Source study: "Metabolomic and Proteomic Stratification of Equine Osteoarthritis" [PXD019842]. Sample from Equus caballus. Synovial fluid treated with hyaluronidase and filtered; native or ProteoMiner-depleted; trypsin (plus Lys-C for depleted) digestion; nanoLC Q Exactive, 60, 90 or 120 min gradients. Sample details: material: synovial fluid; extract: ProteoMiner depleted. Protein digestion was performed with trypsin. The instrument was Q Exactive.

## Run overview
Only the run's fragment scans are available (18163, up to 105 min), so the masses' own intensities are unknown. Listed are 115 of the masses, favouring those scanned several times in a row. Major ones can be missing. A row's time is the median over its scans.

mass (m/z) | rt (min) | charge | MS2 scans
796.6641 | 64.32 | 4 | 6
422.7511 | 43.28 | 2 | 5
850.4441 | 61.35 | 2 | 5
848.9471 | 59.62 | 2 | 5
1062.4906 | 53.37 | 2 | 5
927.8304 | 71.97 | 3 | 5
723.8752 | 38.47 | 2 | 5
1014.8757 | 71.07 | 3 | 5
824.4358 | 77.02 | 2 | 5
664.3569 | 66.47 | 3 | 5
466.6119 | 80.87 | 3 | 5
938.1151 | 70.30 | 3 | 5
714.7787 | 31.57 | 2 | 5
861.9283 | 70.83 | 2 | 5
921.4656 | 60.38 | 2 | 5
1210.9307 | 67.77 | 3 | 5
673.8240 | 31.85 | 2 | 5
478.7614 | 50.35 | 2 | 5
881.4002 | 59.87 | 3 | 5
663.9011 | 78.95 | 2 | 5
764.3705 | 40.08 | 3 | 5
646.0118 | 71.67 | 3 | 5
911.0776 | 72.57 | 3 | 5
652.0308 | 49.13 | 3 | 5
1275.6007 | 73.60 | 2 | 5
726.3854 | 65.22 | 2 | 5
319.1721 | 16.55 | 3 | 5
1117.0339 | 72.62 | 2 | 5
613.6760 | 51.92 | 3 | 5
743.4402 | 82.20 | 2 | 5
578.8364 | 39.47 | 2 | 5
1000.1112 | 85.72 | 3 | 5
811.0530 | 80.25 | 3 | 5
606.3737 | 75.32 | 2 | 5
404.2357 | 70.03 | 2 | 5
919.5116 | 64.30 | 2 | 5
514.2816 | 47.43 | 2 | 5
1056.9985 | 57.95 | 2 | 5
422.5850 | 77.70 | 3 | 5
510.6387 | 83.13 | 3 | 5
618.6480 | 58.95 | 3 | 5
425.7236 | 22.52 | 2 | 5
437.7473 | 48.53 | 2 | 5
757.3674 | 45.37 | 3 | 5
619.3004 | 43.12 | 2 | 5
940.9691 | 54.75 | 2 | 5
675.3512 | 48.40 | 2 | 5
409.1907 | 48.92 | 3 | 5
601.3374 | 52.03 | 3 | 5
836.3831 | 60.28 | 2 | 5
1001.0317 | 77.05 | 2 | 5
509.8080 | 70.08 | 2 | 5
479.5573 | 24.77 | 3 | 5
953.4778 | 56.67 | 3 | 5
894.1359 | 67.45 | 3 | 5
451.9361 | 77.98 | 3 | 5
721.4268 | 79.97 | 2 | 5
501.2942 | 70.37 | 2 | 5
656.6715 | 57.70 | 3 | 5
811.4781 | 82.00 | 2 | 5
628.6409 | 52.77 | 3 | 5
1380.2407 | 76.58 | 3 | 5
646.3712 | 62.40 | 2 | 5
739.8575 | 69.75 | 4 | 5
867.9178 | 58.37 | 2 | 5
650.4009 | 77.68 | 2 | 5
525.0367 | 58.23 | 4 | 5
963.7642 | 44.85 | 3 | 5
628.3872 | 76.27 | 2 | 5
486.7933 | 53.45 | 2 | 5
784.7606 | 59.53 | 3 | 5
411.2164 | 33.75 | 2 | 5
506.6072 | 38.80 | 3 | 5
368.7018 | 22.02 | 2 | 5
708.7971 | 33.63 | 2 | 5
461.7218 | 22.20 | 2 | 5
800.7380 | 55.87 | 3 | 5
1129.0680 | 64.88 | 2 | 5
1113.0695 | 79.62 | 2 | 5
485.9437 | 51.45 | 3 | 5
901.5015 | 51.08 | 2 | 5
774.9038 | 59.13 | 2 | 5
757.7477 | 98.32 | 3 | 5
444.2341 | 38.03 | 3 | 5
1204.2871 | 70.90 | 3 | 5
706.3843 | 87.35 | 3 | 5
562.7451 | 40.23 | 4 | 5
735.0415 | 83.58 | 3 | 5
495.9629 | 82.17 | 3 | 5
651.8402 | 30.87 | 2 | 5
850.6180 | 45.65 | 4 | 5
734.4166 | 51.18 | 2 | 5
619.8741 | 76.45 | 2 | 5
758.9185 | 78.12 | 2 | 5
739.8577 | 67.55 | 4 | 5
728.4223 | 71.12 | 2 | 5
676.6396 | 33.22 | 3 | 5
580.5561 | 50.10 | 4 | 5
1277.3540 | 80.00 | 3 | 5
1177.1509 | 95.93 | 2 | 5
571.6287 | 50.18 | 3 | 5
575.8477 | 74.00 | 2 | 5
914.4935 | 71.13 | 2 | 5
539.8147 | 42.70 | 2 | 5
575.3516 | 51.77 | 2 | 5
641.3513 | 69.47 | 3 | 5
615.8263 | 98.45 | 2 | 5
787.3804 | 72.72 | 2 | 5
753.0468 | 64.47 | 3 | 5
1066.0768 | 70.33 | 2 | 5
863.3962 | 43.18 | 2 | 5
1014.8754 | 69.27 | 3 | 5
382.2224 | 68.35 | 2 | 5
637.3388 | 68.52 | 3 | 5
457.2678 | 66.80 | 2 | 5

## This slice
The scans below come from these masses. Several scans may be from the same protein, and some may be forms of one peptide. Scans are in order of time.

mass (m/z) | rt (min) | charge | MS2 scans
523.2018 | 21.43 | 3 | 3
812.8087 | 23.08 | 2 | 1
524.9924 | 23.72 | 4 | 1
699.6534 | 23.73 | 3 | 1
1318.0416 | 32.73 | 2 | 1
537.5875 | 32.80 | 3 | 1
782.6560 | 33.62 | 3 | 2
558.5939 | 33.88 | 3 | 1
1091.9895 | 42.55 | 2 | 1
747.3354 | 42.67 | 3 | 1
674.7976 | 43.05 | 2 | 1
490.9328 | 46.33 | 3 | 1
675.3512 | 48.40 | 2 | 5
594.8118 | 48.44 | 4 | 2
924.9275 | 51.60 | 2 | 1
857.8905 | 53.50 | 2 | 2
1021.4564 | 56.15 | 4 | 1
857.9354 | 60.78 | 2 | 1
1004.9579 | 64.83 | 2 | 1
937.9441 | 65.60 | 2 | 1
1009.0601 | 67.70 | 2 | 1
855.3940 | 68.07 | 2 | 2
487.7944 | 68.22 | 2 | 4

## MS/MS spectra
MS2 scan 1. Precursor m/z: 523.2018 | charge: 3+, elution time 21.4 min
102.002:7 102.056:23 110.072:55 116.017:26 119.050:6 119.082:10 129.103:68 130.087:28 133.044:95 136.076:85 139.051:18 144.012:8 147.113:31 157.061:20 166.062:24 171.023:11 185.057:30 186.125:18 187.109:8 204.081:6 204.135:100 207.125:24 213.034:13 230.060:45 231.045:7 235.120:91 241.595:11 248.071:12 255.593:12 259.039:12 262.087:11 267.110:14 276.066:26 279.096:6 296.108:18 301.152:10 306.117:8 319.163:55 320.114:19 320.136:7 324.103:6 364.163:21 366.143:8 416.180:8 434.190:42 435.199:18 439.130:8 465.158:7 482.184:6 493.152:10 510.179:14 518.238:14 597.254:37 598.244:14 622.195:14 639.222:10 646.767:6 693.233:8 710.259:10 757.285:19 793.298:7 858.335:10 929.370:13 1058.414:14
Peak labels: {"147.11": "y1 +K", "204.14": "y2 +G", "319.16": "y3 +D", "434.19": "y4 +D", "597.25": "y5 +Y", "757.29": "y6 +C(cam)", "858.34": "y7 +T", "929.37": "y8 +A", "1058.41": "y9 +E", "598.24": "y10^2 +H", "646.77": "y11^2 +P", "276.07": "b2 +C(cam)D", "510.18": "b4 +PH", "255.59": "b4^2", "639.22": "b5 +E", "320.11": "b5^2", "710.26": "b6 +A", "129.10": "y1-H2O", "130.09": "y1-NH3", "186.13": "y2-H2O", "187.11": "y2-NH3", "301.15": "y3-H2O", "416.18": "y4-H2O", "793.30": "b7-H2O", "133.04": "a1", "248.07": "a2", "482.18": "a4", "207.13": "int. PH-CO", "235.12": "int. PH", "262.09": "int. TC(cam)", "267.11": "int. HE", "279.10": "int. YD", "296.11": "int. C(cam)Y-CO", "324.10": "int. C(cam)Y", "364.16": "int. PHE", "435.20": "int. PHEA", "439.13": "int. C(cam)YD", "102.06": "immonium E", "110.07": "immonium H", "136.08": "immonium Y"}
Hits:
1. C(cam)DPHEATC(cam)YDDGK [firm]

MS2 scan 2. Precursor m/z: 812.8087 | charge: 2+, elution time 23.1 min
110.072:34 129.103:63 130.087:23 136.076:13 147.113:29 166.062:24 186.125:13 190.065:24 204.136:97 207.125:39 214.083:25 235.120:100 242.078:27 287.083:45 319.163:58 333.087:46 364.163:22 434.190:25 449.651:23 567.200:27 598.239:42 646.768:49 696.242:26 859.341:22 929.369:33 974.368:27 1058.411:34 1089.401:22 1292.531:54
Compared with scan 1, the neutral mass is about 57.02 Da heavier. Recurring here: scan 1's y1, y2, y3, y4, y8, y9, y10^2 and y11^2. Shifted by that mass: scan 1's b2 to 333.09, b4 to 567.20, b5 to 696.24.
Peak labels: {"147.11": "y1 +K", "204.14": "y2 +G", "319.16": "y3 +D", "434.19": "y4 +D", "929.37": "y8", "1058.41": "y9 +E", "598.24": "y10^2 +H", "1292.53": "y11 +P", "646.77": "y11^2", "333.09": "b2 +(cam)-C(cam)D", "567.20": "b4 +PH", "696.24": "b5 +E", "129.10": "y1-H2O", "130.09": "y1-NH3", "186.13": "y2-H2O", "190.07": "a1", "207.13": "int. PH-CO", "235.12": "int. PH", "364.16": "int. PHE", "110.07": "immonium H", "136.08": "immonium Y"}
Hits:
1. (cam)-C(cam)DPHEATC(cam)YDDGK [fair]

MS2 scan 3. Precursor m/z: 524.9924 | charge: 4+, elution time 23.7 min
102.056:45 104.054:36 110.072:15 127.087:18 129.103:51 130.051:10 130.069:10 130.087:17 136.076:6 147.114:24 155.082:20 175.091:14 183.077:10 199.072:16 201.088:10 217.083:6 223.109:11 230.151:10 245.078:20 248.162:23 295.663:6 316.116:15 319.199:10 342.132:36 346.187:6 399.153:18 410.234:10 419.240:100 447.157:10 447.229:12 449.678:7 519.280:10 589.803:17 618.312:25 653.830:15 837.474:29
Peak labels: {"147.11": "y1 +K", "248.16": "y2 +T", "319.20": "y3 +A", "837.47": "y8", "419.24": "y8^2", "589.80": "y11^2 +PED", "618.31": "y12^2 +G", "653.83": "y13^2 +A", "447.16": "b4", "129.10": "y1-H2O", "130.09": "y1-NH3", "230.15": "y2-H2O", "410.23": "y8-H2O^2", "175.09": "a2", "127.09": "int. GP-CO", "155.08": "int. GP", "183.08": "int. EA-H2O", "199.07": "int. SE-H2O", "201.09": "int. EA", "217.08": "int. SE", "245.08": "int. DE", "316.12": "int. ADE", "342.13": "int. PED", "399.15": "int. GPED", "519.28": "int. PRGAH", "102.06": "immonium E", "104.05": "immonium M", "110.07": "immonium H"}
Hits:
1. MADEAGSEAGPEDPRGAHATK [good]

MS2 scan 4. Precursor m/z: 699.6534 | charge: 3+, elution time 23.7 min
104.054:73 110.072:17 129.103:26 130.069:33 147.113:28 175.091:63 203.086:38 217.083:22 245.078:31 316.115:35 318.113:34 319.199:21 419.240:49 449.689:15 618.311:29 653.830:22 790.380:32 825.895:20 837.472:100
The same neutral mass as scan 3, at another charge and at about the same time. Shared peaks include scan 3's y1, y3, y8, y8^2, y12^2 and y13^2.
Peak labels: {"147.11": "y1 +K", "319.20": "y3 +AT", "837.47": "y8", "419.24": "y8^2", "618.31": "y12^2", "653.83": "y13^2 +A", "790.38": "y16^2 +GSE", "825.90": "y17^2 +A", "203.09": "b2 +MA", "318.11": "b3 +D", "129.10": "y1-H2O", "175.09": "a2", "217.08": "int. SE", "245.08": "int. DE", "316.12": "int. ADE", "104.05": "immonium M", "110.07": "immonium H"}
Hits:
1. MADEAGSEAGPEDPRGAHATK [good]

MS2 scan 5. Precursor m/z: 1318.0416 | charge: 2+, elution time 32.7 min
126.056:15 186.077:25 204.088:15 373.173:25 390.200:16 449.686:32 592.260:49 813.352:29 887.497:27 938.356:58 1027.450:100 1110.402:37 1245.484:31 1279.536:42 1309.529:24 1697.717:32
Peak labels: {"390.20": "y3 +QDK", "592.26": "y5 +SD", "938.36": "y8 +AC(cam)D", "1110.40": "y10 +GD", "813.35": "b7", "1027.45": "b9 +VD", "1279.54": "b11 +HD", "1697.72": "b15", "373.17": "y3-NH3", "1309.53": "precursor-NH3^2"}
Hits:
1. SNPDQRDVDHDFVGDAC(cam)DSDQDK [good]

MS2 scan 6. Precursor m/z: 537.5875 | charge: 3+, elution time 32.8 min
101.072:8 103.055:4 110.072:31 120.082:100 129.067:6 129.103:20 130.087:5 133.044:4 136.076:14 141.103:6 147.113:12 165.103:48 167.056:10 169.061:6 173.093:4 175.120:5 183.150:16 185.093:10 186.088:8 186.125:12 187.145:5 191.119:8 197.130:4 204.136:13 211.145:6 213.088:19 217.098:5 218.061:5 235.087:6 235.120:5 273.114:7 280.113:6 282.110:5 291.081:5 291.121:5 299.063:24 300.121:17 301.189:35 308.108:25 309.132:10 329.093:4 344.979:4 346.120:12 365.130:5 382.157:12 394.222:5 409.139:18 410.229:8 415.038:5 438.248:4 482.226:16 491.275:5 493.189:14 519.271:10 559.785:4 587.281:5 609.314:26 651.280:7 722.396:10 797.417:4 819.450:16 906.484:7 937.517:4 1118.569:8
Peak labels: {"147.11": "y1 +K", "204.14": "y2 +G", "301.19": "y3 +P", "438.25": "y4 +H", "609.31": "y6 +GN", "722.40": "y7 +L", "819.45": "y8 +P", "410.23": "y8^2", "906.48": "y9 +S", "1118.57": "y11 +PD", "559.79": "y11^2", "308.11": "b2 +FC(cam)", "365.13": "b3 +G", "493.19": "b4 +Q", "129.10": "y1-H2O", "130.09": "y1-NH3", "186.13": "y2-H2O", "280.11": "a2", "183.15": "int. PL-CO", "185.09": "int. SP", "186.09": "int. GQ", "211.15": "int. PL", "213.09": "int. PD", "218.06": "int. C(cam)G", "235.12": "int. HP", "282.11": "int. PDS-H2O", "300.12": "int. PDS", "309.13": "int. GNH", "346.12": "int. C(cam)GQ", "519.27": "int. PLGNH", "101.07": "immonium Q", "110.07": "immonium H", "120.08": "immonium F", "133.04": "immonium C(cam)"}
Hits:
1. FC(cam)GQPDSPLGNHPGK [firm]

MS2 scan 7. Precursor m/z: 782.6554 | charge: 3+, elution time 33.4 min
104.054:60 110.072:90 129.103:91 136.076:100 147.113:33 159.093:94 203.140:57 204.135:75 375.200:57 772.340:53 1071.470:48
Peak labels: {"147.11": "y1 +K", "204.14": "y2 +G", "772.34": "b6", "1071.47": "b9 +NGQ", "129.10": "y1-H2O", "104.05": "immonium M", "159.09": "immonium W"}
Hits:
1. WDRQGENGQM(ox)MSC(cam)TC(cam)LGN(deam)GK [tentative]
2. WDRQGEN(deam)GQM(ox)MSC(cam)TC(cam)LGNGK [speculative]

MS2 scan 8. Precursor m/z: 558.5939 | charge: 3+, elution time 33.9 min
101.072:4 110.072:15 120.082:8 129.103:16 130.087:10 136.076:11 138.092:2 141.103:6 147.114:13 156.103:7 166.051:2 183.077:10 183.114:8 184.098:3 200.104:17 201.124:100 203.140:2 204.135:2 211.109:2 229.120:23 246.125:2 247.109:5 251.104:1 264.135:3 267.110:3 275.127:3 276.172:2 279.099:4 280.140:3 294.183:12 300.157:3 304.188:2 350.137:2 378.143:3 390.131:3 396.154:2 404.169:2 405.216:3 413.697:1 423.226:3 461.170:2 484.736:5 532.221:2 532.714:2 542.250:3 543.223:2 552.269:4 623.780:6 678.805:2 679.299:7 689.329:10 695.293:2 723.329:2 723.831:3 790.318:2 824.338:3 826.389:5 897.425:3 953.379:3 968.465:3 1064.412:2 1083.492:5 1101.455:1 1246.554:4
Peak labels: {"147.11": "y1 +K", "294.18": "y2 +F", "423.23": "y3 +E", "552.27": "y4 +E", "689.33": "y5 +H", "826.39": "y6 +H", "413.70": "y6^2", "897.43": "y7 +A", "968.47": "y8 +A", "484.74": "y8^2", "1083.49": "y9 +D", "542.25": "y9^2", "1246.55": "y10 +Y", "623.78": "y10^2", "723.33": "y12^2 +AQ", "229.12": "b2 +DL", "300.16": "b3 +A", "129.10": "y1-H2O", "130.09": "y1-NH3", "276.17": "y2-H2O", "405.22": "y3-H2O", "678.81": "y11-H2O^2", "679.30": "y11-NH3^2", "211.11": "b2-H2O", "201.12": "a2", "200.10": "int. AQ", "251.10": "int. YD-CO", "267.11": "int. HE", "275.13": "int. HH", "279.10": "int. YD", "280.14": "int. AAH", "350.14": "int. YDA", "378.14": "int. HEE-H2O", "396.15": "int. HEE", "404.17": "int. HHE", "543.22": "int. HEEF", "101.07": "immonium Q", "110.07": "immonium H", "120.08": "immonium F", "136.08": "immonium Y", "723.83": "y12^2 13C"}
Hits:
1. DLAQYDAAHHEEFK [firm]

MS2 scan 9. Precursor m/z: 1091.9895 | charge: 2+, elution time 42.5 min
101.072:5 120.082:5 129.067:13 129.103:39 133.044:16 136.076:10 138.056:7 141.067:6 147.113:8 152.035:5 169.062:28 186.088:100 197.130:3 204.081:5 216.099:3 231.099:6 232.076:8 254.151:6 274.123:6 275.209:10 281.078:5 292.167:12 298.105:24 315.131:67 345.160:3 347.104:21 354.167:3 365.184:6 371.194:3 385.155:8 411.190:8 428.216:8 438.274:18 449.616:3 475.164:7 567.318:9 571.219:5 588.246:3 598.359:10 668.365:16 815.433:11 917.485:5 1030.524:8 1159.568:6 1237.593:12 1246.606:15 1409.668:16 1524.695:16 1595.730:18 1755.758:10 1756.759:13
Peak labels: {"147.11": "y1 +K", "275.21": "y2 +K", "438.27": "y3 +Y", "567.32": "y4 +E", "668.37": "y5 +T", "815.43": "y6 +F", "1030.52": "y8 +NT", "1159.57": "y9 +E", "1246.61": "y10 +S", "1409.67": "y11 +Y", "1524.70": "y12 +D", "1595.73": "y13 +A", "1755.76": "y14 +C(cam)", "186.09": "b2 +GQ", "315.13": "b3 +E", "428.22": "b4 +L", "588.25": "b5 +C(cam)", "129.10": "y1-H2O", "169.06": "b2-NH3", "298.11": "b3-NH3", "411.19": "b4-NH3", "571.22": "b5-NH3", "204.08": "int. C(cam)A-CO", "216.10": "int. NT", "231.10": "int. TE", "232.08": "int. C(cam)A", "274.12": "int. LC(cam)", "292.17": "int. YK", "345.16": "int. LC(cam)A", "347.10": "int. C(cam)AD", "371.19": "int. QEL", "101.07": "immonium Q", "120.08": "immonium F", "133.04": "immonium C(cam)", "136.08": "immonium Y", "1756.76": "y14 13C"}
Hits:
1. GQELC(cam)ADYSENTFTEYKK [firm]

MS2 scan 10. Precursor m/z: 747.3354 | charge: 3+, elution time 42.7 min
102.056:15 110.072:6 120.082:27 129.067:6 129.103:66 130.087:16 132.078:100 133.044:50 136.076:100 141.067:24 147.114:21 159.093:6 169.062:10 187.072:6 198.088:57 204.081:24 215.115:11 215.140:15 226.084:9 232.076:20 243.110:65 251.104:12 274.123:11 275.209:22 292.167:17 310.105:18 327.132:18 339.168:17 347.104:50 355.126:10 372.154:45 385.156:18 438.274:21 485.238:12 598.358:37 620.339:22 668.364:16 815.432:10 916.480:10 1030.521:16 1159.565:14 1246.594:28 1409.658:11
Compared with scan 9, the neutral mass is about 57.02 Da heavier. The peaks in common include that scan's y2, y3, y5, y6, y8, y9, y10 and y11. Moved by the same mass: scan 9's b2 to 243.11, b3 to 372.15, b4 to 485.24.
Peak labels: {"147.11": "y1 +K", "275.21": "y2 +K", "438.27": "y3 +Y", "668.36": "y5 +TE", "815.43": "y6 +F", "916.48": "y7 +T", "1030.52": "y8 +N", "1159.57": "y9 +E", "1246.59": "y10 +S", "1409.66": "y11 +Y", "243.11": "b2 +(cam)-GQ", "372.15": "b3 +E", "485.24": "b4 +L", "129.10": "y1-H2O", "130.09": "y1-NH3", "226.08": "b2-NH3", "355.13": "b3-NH3", "215.12": "a2", "187.07": "int. AD", "204.08": "int. C(cam)A-CO", "232.08": "int. C(cam)A", "251.10": "int. YS", "274.12": "int. LC(cam)", "292.17": "int. YK", "347.10": "int. C(cam)AD", "102.06": "immonium E", "120.08": "immonium F", "133.04": "immonium C(cam)", "136.08": "immonium Y"}
Hits:
1. (cam)-GQELC(cam)ADYSENTFTEYKK [fair]

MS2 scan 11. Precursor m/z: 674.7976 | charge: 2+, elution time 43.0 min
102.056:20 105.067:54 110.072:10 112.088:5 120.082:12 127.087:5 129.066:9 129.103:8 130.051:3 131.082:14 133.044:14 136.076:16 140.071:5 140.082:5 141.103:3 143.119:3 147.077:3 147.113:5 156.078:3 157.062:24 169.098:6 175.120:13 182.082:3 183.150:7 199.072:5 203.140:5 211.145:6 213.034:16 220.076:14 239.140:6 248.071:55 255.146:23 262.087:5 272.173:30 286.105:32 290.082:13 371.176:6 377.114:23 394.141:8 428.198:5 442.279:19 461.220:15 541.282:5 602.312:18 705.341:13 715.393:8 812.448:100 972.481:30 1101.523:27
Peak labels: {"175.12": "y1 +R", "272.17": "y2 +P", "442.28": "y4 +GL", "602.31": "y5 +C(cam)", "715.39": "y6 +L", "812.45": "y7 +P", "972.48": "y8 +C(cam)", "1101.52": "y9 +E", "248.07": "b2 +SC(cam)", "377.11": "b3 +E", "255.15": "y2-NH3", "220.08": "a2", "183.15": "int. PL-CO", "211.15": "int. PL", "262.09": "int. C(cam)E-CO", "290.08": "int. C(cam)E", "371.18": "int. C(cam)PL", "428.20": "int. PLC(cam)G", "541.28": "int. PLC(cam)GL", "102.06": "immonium E", "112.09": "immonium R-NH3", "133.04": "immonium C(cam)"}
Hits:
1. SC(cam)EC(cam)PLC(cam)GLPR [firm]

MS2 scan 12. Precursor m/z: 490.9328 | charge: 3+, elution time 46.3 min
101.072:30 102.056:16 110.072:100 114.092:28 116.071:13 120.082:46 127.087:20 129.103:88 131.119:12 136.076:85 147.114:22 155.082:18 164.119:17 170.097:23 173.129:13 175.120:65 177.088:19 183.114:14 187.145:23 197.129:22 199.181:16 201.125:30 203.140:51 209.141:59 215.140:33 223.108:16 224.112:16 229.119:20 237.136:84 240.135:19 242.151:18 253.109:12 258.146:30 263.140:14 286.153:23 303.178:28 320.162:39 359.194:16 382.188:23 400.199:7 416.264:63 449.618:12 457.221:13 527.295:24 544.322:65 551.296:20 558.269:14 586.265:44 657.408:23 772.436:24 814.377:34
Peak labels: {"175.12": "y1 +R", "303.18": "y2 +Q", "416.26": "y3 +I", "544.32": "y4 +Q", "657.41": "y5 +L", "772.44": "y6 +D", "237.14": "b2 +HV", "400.20": "b3 +Y", "457.22": "b4 +G", "586.27": "b5 +E", "814.38": "b7 +LD", "286.15": "y2-NH3", "527.30": "y4-NH3", "382.19": "b3-H2O", "209.14": "a2", "558.27": "a5", "201.13": "int. LD-CO", "229.12": "int. LD", "242.15": "int. LQ", "263.14": "int. VY", "320.16": "int. VYG", "101.07": "immonium Q", "102.06": "immonium E", "110.07": "immonium H", "136.08": "immonium Y"}
Hits:
1. HVYGELDLQIQR [firm]

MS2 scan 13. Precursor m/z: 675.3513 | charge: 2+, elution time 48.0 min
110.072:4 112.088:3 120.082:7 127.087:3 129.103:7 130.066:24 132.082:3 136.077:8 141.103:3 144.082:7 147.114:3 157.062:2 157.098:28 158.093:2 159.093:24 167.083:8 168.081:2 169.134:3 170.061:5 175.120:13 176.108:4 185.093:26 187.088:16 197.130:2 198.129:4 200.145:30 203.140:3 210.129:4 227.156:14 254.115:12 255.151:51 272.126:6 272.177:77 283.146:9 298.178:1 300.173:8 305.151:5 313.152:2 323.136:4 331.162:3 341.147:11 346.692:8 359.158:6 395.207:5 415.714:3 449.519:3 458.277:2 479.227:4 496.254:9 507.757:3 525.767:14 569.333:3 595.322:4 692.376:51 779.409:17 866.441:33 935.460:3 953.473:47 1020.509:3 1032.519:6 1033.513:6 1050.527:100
Peak labels: {"175.12": "y1 +R", "395.21": "y3 +GY", "496.25": "y4 +T", "595.32": "y5 +V", "692.38": "y6 +P", "346.69": "y6^2", "779.41": "y7 +S", "866.44": "y8 +S", "953.47": "y9 +S", "1050.53": "y10 +P", "525.77": "y10^2", "300.17": "b2 +WL", "158.09": "y1-NH3", "479.23": "y4-NH3", "935.46": "y9-H2O", "1032.52": "y10-H2O", "272.18": "a2", "157.10": "int. PS-CO", "167.08": "int. PS-H2O", "169.13": "int. PV-CO", "185.09": "int. PS", "197.13": "int. PV", "254.12": "int. PSS-H2O", "272.13": "int. PSS", "298.18": "int. LPS", "359.16": "int. PSSS", "112.09": "immonium R-NH3", "136.08": "immonium Y", "159.09": "immonium W", "1033.51": "y10-H2O 13C"}
Hits:
1. WLPSSSPVTGYR [firm]

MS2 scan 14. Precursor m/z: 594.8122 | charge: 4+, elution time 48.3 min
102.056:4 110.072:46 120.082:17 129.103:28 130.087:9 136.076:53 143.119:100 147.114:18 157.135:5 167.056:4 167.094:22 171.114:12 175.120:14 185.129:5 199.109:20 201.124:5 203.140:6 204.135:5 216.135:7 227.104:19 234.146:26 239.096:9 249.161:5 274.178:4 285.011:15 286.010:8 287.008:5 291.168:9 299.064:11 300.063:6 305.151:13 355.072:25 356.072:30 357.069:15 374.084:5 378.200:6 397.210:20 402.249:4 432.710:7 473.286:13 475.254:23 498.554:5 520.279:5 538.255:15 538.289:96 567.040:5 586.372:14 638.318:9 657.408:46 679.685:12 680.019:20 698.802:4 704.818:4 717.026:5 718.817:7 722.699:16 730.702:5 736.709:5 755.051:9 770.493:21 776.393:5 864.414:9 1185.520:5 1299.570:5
Peak labels: {"175.12": "y1 +R", "402.25": "y3 +LN", "473.29": "y4 +A", "586.37": "y5 +L", "657.41": "y6 +A", "770.49": "y7 +L", "171.11": "b1 +(cam)-L", "397.21": "b3 +PE", "143.12": "a1", "102.06": "immonium E", "110.07": "immonium H"}
Hits:
1. (cam)-LPESERLPC(cam)SENHLALALNR [speculative]

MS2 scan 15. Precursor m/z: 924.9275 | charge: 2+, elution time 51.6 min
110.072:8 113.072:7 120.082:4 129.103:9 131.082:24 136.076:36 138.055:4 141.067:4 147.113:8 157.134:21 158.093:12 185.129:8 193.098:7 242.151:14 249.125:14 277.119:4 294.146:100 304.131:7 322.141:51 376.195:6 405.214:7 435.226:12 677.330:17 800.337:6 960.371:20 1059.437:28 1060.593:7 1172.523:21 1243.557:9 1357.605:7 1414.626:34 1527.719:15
Peak labels: {"376.20": "y4", "800.34": "y7 +TC(cam)Y", "960.37": "y8 +C(cam)", "1059.44": "y9 +V", "1172.52": "y10 +L", "1243.56": "y11 +A", "1357.61": "y12 +N", "1414.63": "y13 +G", "1527.72": "y14 +L", "322.14": "b2 +(cam)-TY", "435.23": "b3 +L", "677.33": "b6 +GNA", "158.09": "y1-NH3", "304.13": "b2-H2O", "131.08": "a1", "294.15": "a2", "157.13": "int. AL-CO", "185.13": "int. AL", "136.08": "immonium Y"}
Hits:
1. (cam)-TYLGNALVC(cam)TC(cam)YGGSR [fair]

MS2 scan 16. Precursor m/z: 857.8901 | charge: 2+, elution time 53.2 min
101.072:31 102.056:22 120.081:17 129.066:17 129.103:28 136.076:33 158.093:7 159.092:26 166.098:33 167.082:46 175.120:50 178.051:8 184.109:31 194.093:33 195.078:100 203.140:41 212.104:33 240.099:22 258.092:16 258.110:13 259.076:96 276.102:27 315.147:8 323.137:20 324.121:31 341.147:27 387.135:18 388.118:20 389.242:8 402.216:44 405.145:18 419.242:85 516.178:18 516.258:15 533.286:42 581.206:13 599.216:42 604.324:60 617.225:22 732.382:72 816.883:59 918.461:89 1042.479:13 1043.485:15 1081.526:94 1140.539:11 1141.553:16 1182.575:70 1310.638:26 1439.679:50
Peak labels: {"175.12": "y1 +R", "419.24": "y3 +PF", "533.29": "y4 +N", "604.32": "y5 +A", "732.38": "y6 +Q", "918.46": "y7 +W", "1081.53": "y8 +Y", "1182.58": "y9 +T", "1310.64": "y10 +Q", "1439.68": "y11 +E", "276.10": "b2 +QM(ox)", "405.15": "b3 +E", "158.09": "y1-NH3", "402.22": "y3-NH3", "516.26": "y4-NH3", "212.10": "b2-CH4SO", "258.09": "b2-H2O", "259.08": "b2-NH3", "341.15": "b3-CH4SO", "387.14": "b3-H2O", "388.12": "b3-NH3", "516.18": "b4-NH3", "617.23": "b5-NH3", "101.07": "a1", "240.10": "int. EQ-H2O", "258.11": "int. EQ", "315.15": "int. WQ", "102.06": "immonium E", "120.08": "immonium F", "136.08": "immonium Y", "159.09": "immonium W"}
Hits:
1. QM(ox)EQTYWQANPFR [firm]

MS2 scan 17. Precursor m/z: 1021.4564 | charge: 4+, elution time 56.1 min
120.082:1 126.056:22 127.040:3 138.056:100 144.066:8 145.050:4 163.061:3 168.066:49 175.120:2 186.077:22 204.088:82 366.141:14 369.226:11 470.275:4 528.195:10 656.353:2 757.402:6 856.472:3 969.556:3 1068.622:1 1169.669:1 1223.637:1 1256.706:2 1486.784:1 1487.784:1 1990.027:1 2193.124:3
Peak labels: {"175.12": "y1 +R", "369.23": "y3 +PP", "470.28": "y4 +T", "656.35": "y5 +W", "757.40": "y6 +T", "856.47": "y7 +V", "969.56": "y8 +I", "1068.62": "y9 +V", "1169.67": "y10 +T", "1256.71": "y11 +S", "1486.78": "y13 +TE", "138.06": "HexNAc fragment", "144.07": "HexNAc fragment", "168.07": "HexNAc-2H2O", "186.08": "HexNAc-H2O", "204.09": "HexNAc", "366.14": "HexHexNAc", "528.20": "Hex2HexNAc", "1990.03": "Y0", "2193.12": "Y1", "120.08": "immonium F", "1487.78": "y13 13C"}
Hits:
1. FINETESTVIVTWTPPR with an N-glycan of about 2093 Da, composition not settled [good]

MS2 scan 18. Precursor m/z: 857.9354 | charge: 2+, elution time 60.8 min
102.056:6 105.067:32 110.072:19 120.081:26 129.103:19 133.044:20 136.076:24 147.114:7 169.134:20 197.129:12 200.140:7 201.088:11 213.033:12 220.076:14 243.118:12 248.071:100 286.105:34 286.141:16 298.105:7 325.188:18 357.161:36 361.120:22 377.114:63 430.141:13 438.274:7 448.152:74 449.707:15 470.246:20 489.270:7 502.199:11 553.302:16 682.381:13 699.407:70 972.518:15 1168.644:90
Peak labels: {"147.11": "y1 +K", "489.27": "y4 +NLD", "699.41": "y6 +PL", "972.52": "y8 +C(cam)L", "1168.64": "y10 +PV", "248.07": "b2 +SC(cam)", "377.11": "b3 +E", "448.15": "b4 +A", "129.10": "y1-H2O", "682.38": "y6-NH3", "430.14": "b4-H2O", "220.08": "a2", "169.13": "int. VP-CO", "197.13": "int. VP", "201.09": "int. EA", "325.19": "int. PLN", "357.16": "int. PVC(cam)", "361.12": "int. C(cam)EA", "438.27": "int. LPLN", "470.25": "int. PVC(cam)L", "553.30": "int. PLNLD", "102.06": "immonium E", "133.04": "immonium C(cam)"}
Hits:
1. SC(cam)EAVPVC(cam)LPLNLDK [firm]

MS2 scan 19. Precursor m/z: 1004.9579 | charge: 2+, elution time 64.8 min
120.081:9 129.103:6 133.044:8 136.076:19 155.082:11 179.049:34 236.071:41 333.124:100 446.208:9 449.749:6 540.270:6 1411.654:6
Peak labels: {"179.05": "y1 +C(cam)", "236.07": "y2 +G", "333.12": "y3 +P", "446.21": "y4 +L", "540.27": "b5", "155.08": "int. PG", "133.04": "immonium C(cam)", "136.08": "immonium Y"}
Hits:
1. APELEPSGC(cam)YSVSSVLPGC(cam) [good]

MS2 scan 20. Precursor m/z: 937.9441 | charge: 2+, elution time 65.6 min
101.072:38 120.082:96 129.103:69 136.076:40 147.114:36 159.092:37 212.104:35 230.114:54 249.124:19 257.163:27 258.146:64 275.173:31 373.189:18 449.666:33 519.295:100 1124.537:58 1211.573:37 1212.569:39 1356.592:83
Peak labels: {"147.11": "y1 +K", "275.17": "y2 +Q", "519.30": "y4 +PF", "1124.54": "y10", "1211.57": "y11 +S", "230.11": "b3 +GAT", "1356.59": "b13", "129.10": "y1-H2O", "257.16": "y2-H2O", "258.15": "y2-NH3", "212.10": "b3-H2O", "101.07": "a2", "249.12": "int. TF", "373.19": "int. PFQ", "120.08": "immonium F", "159.09": "immonium W", "1212.57": "y11 13C"}
Hits:
1. GATFTWSPLSGNDPFQK with a sodium ion in place of a proton (+21.982 Da) (unlocalised) [tentative]

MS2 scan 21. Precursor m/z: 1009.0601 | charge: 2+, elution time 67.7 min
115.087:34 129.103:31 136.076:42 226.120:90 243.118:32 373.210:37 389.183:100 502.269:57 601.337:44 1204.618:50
Peak labels: {"373.21": "y3 +PEK", "1204.62": "y11", "226.12": "b2 +PQ", "389.18": "b3 +Y", "502.27": "b4 +L", "601.34": "b5 +V", "129.10": "y1-H2O", "136.08": "immonium Y"}
Hits:
1. PQYLVLVPSQLYSGVPEK [good]

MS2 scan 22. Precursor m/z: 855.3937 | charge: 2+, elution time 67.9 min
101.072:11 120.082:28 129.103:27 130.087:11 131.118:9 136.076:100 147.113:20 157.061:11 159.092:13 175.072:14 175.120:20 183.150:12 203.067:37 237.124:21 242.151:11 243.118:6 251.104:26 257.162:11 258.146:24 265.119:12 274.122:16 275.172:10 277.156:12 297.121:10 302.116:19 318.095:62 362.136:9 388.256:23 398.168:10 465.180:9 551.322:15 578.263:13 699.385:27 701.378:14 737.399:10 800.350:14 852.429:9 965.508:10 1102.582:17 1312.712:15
Peak labels: {"147.11": "y1 +K", "275.17": "y2 +Q", "388.26": "y3 +L", "551.32": "y4 +Y", "737.40": "y5 +W", "852.43": "y6 +D", "965.51": "y7 +L", "203.07": "b2 +SD", "318.10": "b3 +D", "129.10": "y1-H2O", "130.09": "y1-NH3", "257.16": "y2-H2O", "258.15": "y2-NH3", "175.07": "a2", "237.12": "int. YT-CO", "242.15": "int. LQ", "265.12": "int. YT", "277.16": "int. YL", "302.12": "int. DW", "465.18": "int. DWY", "578.26": "int. YLDW", "101.07": "immonium Q", "136.08": "immonium Y", "159.09": "immonium W"}
Hits:
1. SDDYTYLDWYLQK [firm]

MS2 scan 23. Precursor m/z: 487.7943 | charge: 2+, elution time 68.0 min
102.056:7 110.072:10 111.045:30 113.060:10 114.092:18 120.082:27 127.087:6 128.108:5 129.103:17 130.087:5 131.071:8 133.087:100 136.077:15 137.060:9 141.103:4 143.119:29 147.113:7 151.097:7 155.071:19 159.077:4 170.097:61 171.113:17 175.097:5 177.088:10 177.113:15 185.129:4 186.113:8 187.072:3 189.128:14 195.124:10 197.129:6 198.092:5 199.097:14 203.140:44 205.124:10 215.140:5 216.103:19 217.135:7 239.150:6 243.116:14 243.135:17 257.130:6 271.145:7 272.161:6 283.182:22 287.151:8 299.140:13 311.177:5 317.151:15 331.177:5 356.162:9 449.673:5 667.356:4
Peak labels: no assignments
Hits: unassigned

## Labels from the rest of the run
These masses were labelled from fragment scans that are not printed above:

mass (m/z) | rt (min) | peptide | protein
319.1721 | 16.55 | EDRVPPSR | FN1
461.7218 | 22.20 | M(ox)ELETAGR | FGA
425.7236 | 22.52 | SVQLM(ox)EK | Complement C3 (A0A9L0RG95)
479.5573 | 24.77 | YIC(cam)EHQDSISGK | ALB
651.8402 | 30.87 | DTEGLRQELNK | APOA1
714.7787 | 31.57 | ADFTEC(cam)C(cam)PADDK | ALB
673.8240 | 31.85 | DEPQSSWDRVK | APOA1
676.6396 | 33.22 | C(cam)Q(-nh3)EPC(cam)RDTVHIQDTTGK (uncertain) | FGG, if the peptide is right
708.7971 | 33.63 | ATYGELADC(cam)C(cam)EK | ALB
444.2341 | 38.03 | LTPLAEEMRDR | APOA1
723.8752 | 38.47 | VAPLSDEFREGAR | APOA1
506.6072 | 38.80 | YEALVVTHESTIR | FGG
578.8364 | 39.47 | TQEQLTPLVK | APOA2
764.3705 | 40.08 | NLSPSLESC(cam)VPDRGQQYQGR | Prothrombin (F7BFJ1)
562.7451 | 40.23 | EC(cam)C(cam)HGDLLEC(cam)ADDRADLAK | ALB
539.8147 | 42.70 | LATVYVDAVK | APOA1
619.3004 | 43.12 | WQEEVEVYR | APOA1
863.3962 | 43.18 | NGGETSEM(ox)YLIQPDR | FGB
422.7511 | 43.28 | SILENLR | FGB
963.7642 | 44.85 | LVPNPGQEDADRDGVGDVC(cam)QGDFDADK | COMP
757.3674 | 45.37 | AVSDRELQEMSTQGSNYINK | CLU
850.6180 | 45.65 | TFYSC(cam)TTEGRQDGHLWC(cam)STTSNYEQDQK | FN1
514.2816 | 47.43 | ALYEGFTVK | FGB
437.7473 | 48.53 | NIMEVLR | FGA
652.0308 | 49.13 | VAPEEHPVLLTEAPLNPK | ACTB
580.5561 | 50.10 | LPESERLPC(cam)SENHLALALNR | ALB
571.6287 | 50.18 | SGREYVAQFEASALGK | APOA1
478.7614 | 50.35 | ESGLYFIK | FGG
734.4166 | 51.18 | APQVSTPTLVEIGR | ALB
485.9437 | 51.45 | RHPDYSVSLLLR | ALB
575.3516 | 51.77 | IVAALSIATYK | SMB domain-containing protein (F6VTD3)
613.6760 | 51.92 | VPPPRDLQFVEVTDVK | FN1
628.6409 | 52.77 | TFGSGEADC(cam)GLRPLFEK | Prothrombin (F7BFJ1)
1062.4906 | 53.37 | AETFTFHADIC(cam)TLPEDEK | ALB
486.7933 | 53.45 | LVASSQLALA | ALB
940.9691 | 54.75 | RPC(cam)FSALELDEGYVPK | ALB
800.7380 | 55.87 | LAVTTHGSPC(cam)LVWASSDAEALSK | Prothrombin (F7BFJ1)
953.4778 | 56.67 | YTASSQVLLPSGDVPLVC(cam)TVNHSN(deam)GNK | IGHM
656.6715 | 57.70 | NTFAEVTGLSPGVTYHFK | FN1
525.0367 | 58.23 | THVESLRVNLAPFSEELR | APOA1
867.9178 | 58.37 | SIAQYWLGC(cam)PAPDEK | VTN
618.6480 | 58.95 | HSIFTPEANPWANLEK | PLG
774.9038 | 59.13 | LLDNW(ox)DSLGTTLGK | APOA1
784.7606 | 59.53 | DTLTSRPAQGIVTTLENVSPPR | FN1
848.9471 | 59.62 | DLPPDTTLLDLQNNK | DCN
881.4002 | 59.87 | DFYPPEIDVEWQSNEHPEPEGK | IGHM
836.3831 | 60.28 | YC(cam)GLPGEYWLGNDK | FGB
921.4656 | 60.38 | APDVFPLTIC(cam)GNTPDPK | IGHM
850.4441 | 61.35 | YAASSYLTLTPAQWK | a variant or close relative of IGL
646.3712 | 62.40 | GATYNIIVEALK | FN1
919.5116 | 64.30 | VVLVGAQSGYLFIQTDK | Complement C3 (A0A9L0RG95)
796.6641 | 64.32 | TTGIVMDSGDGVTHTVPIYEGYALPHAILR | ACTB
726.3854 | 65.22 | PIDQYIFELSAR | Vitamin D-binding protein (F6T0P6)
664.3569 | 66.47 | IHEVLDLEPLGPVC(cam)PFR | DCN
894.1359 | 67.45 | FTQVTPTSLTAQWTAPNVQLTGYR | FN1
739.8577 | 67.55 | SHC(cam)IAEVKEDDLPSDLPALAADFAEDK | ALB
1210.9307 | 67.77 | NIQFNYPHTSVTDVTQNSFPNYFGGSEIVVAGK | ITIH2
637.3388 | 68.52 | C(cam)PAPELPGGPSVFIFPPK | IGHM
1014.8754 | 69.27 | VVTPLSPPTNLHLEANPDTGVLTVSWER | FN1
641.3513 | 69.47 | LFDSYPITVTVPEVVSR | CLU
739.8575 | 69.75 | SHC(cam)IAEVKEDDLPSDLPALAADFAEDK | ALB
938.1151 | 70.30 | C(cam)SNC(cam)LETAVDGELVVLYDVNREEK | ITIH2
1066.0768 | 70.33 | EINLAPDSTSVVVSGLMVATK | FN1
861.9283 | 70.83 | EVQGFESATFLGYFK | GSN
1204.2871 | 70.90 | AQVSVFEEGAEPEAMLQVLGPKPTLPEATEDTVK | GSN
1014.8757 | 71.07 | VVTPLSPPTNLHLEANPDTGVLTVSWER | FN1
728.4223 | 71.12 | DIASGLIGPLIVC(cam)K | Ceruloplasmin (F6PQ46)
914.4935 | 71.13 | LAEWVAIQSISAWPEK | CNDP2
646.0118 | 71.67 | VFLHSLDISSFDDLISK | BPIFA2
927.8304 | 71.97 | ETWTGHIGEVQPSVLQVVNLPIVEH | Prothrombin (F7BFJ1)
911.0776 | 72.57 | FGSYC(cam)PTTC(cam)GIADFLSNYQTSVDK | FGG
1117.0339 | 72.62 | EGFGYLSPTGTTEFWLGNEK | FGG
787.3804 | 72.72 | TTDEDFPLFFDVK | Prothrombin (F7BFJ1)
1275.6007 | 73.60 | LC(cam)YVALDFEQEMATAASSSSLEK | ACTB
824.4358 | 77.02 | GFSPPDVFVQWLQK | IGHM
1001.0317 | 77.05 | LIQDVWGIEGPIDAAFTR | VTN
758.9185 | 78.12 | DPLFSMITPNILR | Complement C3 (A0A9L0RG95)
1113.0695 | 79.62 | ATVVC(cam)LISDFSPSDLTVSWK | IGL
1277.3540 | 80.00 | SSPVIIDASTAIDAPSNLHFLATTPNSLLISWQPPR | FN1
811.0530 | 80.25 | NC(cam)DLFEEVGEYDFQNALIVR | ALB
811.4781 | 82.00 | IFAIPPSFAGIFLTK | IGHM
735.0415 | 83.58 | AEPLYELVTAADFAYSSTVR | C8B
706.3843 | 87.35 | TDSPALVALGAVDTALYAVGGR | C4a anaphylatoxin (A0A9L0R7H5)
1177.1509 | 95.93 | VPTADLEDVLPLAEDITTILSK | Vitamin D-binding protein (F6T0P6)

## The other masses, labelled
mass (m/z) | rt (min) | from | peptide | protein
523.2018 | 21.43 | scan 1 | C(cam)DPHEATC(cam)YDDGK | FN1
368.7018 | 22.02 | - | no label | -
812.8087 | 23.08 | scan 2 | (cam)-C(cam)DPHEATC(cam)YDDGK (uncertain) | FN1, if the peptide is right
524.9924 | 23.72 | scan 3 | MADEAGSEAGPEDPRGAHATK | FGA
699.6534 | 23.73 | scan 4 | MADEAGSEAGPEDPRGAHATK | FGA
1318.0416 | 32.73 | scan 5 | SNPDQRDVDHDFVGDAC(cam)DSDQDK | COMP
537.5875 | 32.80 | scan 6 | FC(cam)GQPDSPLGNHPGK | C1R
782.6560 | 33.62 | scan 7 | WDRQGENGQM(ox)MSC(cam)TC(cam)LGN(deam)GK (only a guess) | FN1, if the peptide is right
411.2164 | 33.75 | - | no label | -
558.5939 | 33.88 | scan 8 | DLAQYDAAHHEEFK | NUCB1
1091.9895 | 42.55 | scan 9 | GQELC(cam)ADYSENTFTEYKK | Vitamin D-binding protein (F6T0P6)
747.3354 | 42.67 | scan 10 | (cam)-GQELC(cam)ADYSENTFTEYKK (uncertain) | Vitamin D-binding protein (F6T0P6), if the peptide is right
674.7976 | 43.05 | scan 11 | SC(cam)EC(cam)PLC(cam)GLPR | Ig-like domain-containing protein (H9GZV1)
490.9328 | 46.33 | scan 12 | HVYGELDLQIQR | F13A1
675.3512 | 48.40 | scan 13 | WLPSSSPVTGYR | FN1
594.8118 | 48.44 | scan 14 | (cam)-LPESERLPC(cam)SENHLALALNR (only a guess) | ALB, if the peptide is right
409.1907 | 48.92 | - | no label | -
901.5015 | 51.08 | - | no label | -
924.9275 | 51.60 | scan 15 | (cam)-TYLGNALVC(cam)TC(cam)YGGSR (uncertain) | FN1, if the peptide is right
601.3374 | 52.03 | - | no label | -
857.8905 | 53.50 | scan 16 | QM(ox)EQTYWQANPFR | COMP
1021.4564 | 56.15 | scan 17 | FINETESTVIVTWTPPR plus an N-glycan near 2093 Da; its composition is open | FN1
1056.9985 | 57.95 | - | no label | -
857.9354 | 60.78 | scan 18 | SC(cam)EAVPVC(cam)LPLNLDK | PROS1
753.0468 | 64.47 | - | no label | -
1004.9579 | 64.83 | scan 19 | APELEPSGC(cam)YSVSSVLPGC(cam) | Ig-like domain-containing protein (H9GZV1)
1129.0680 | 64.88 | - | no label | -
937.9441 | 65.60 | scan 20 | GATFTWSPLSGNDPFQK with a sodium ion in place of a proton (+21.982 Da); the site is not settled (only a guess) | Ig-like domain-containing protein (H9GZV1), if the peptide is right
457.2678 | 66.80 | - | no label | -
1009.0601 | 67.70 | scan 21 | PQYLVLVPSQLYSGVPEK | Pregnancy zone protein (F6REX3)
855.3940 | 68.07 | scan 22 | SDDYTYLDWYLQK | Ig-like domain-containing protein (A0A3Q2GTT0)
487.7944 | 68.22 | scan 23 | no label | -
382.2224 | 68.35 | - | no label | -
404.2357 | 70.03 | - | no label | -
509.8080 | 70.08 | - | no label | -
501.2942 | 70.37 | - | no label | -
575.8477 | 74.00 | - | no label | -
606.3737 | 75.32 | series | probably an ethoxylated polymer, one of a series 44.026 Da apart in neutral mass | -
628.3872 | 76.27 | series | probably an ethoxylated polymer, one of a series 44.026 Da apart in neutral mass | -
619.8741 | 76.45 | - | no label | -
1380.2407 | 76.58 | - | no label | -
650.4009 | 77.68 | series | probably an ethoxylated polymer, one of a series 44.026 Da apart in neutral mass | -
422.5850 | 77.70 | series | probably an ethoxylated polymer, one of a series 44.026 Da apart in neutral mass | -
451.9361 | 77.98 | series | probably an ethoxylated polymer, one of a series 44.026 Da apart in neutral mass | -
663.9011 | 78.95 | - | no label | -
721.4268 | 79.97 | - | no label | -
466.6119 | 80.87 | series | probably an ethoxylated polymer, one of a series 44.026 Da apart in neutral mass | -
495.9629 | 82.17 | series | probably an ethoxylated polymer, one of a series 44.026 Da apart in neutral mass | -
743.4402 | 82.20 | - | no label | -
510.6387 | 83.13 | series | probably an ethoxylated polymer, one of a series 44.026 Da apart in neutral mass | -
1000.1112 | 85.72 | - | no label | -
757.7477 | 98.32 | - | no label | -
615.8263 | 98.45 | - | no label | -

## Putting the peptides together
- Scans 1, 13 and 17: 3 peptides of Fibronectin (FN1, Q28377). These scans cover residues 1005-1021, 1653-1664 and 2379-2391 of its 2477 residues. Scans 2, 7 and 15 may belong here too.
- Scans 5 and 16: 2 peptides of Cartilage oligomeric matrix protein (COMP, F6U3D3). These scans cover residues 418-440 and 620-632 of its 761 residues.
- Scans 11 and 19: 2 peptides of Ig-like domain-containing protein (H9GZV1). These scans cover residues 124-134 and 182-200 of its 362 residues. Scan 20 may belong here too.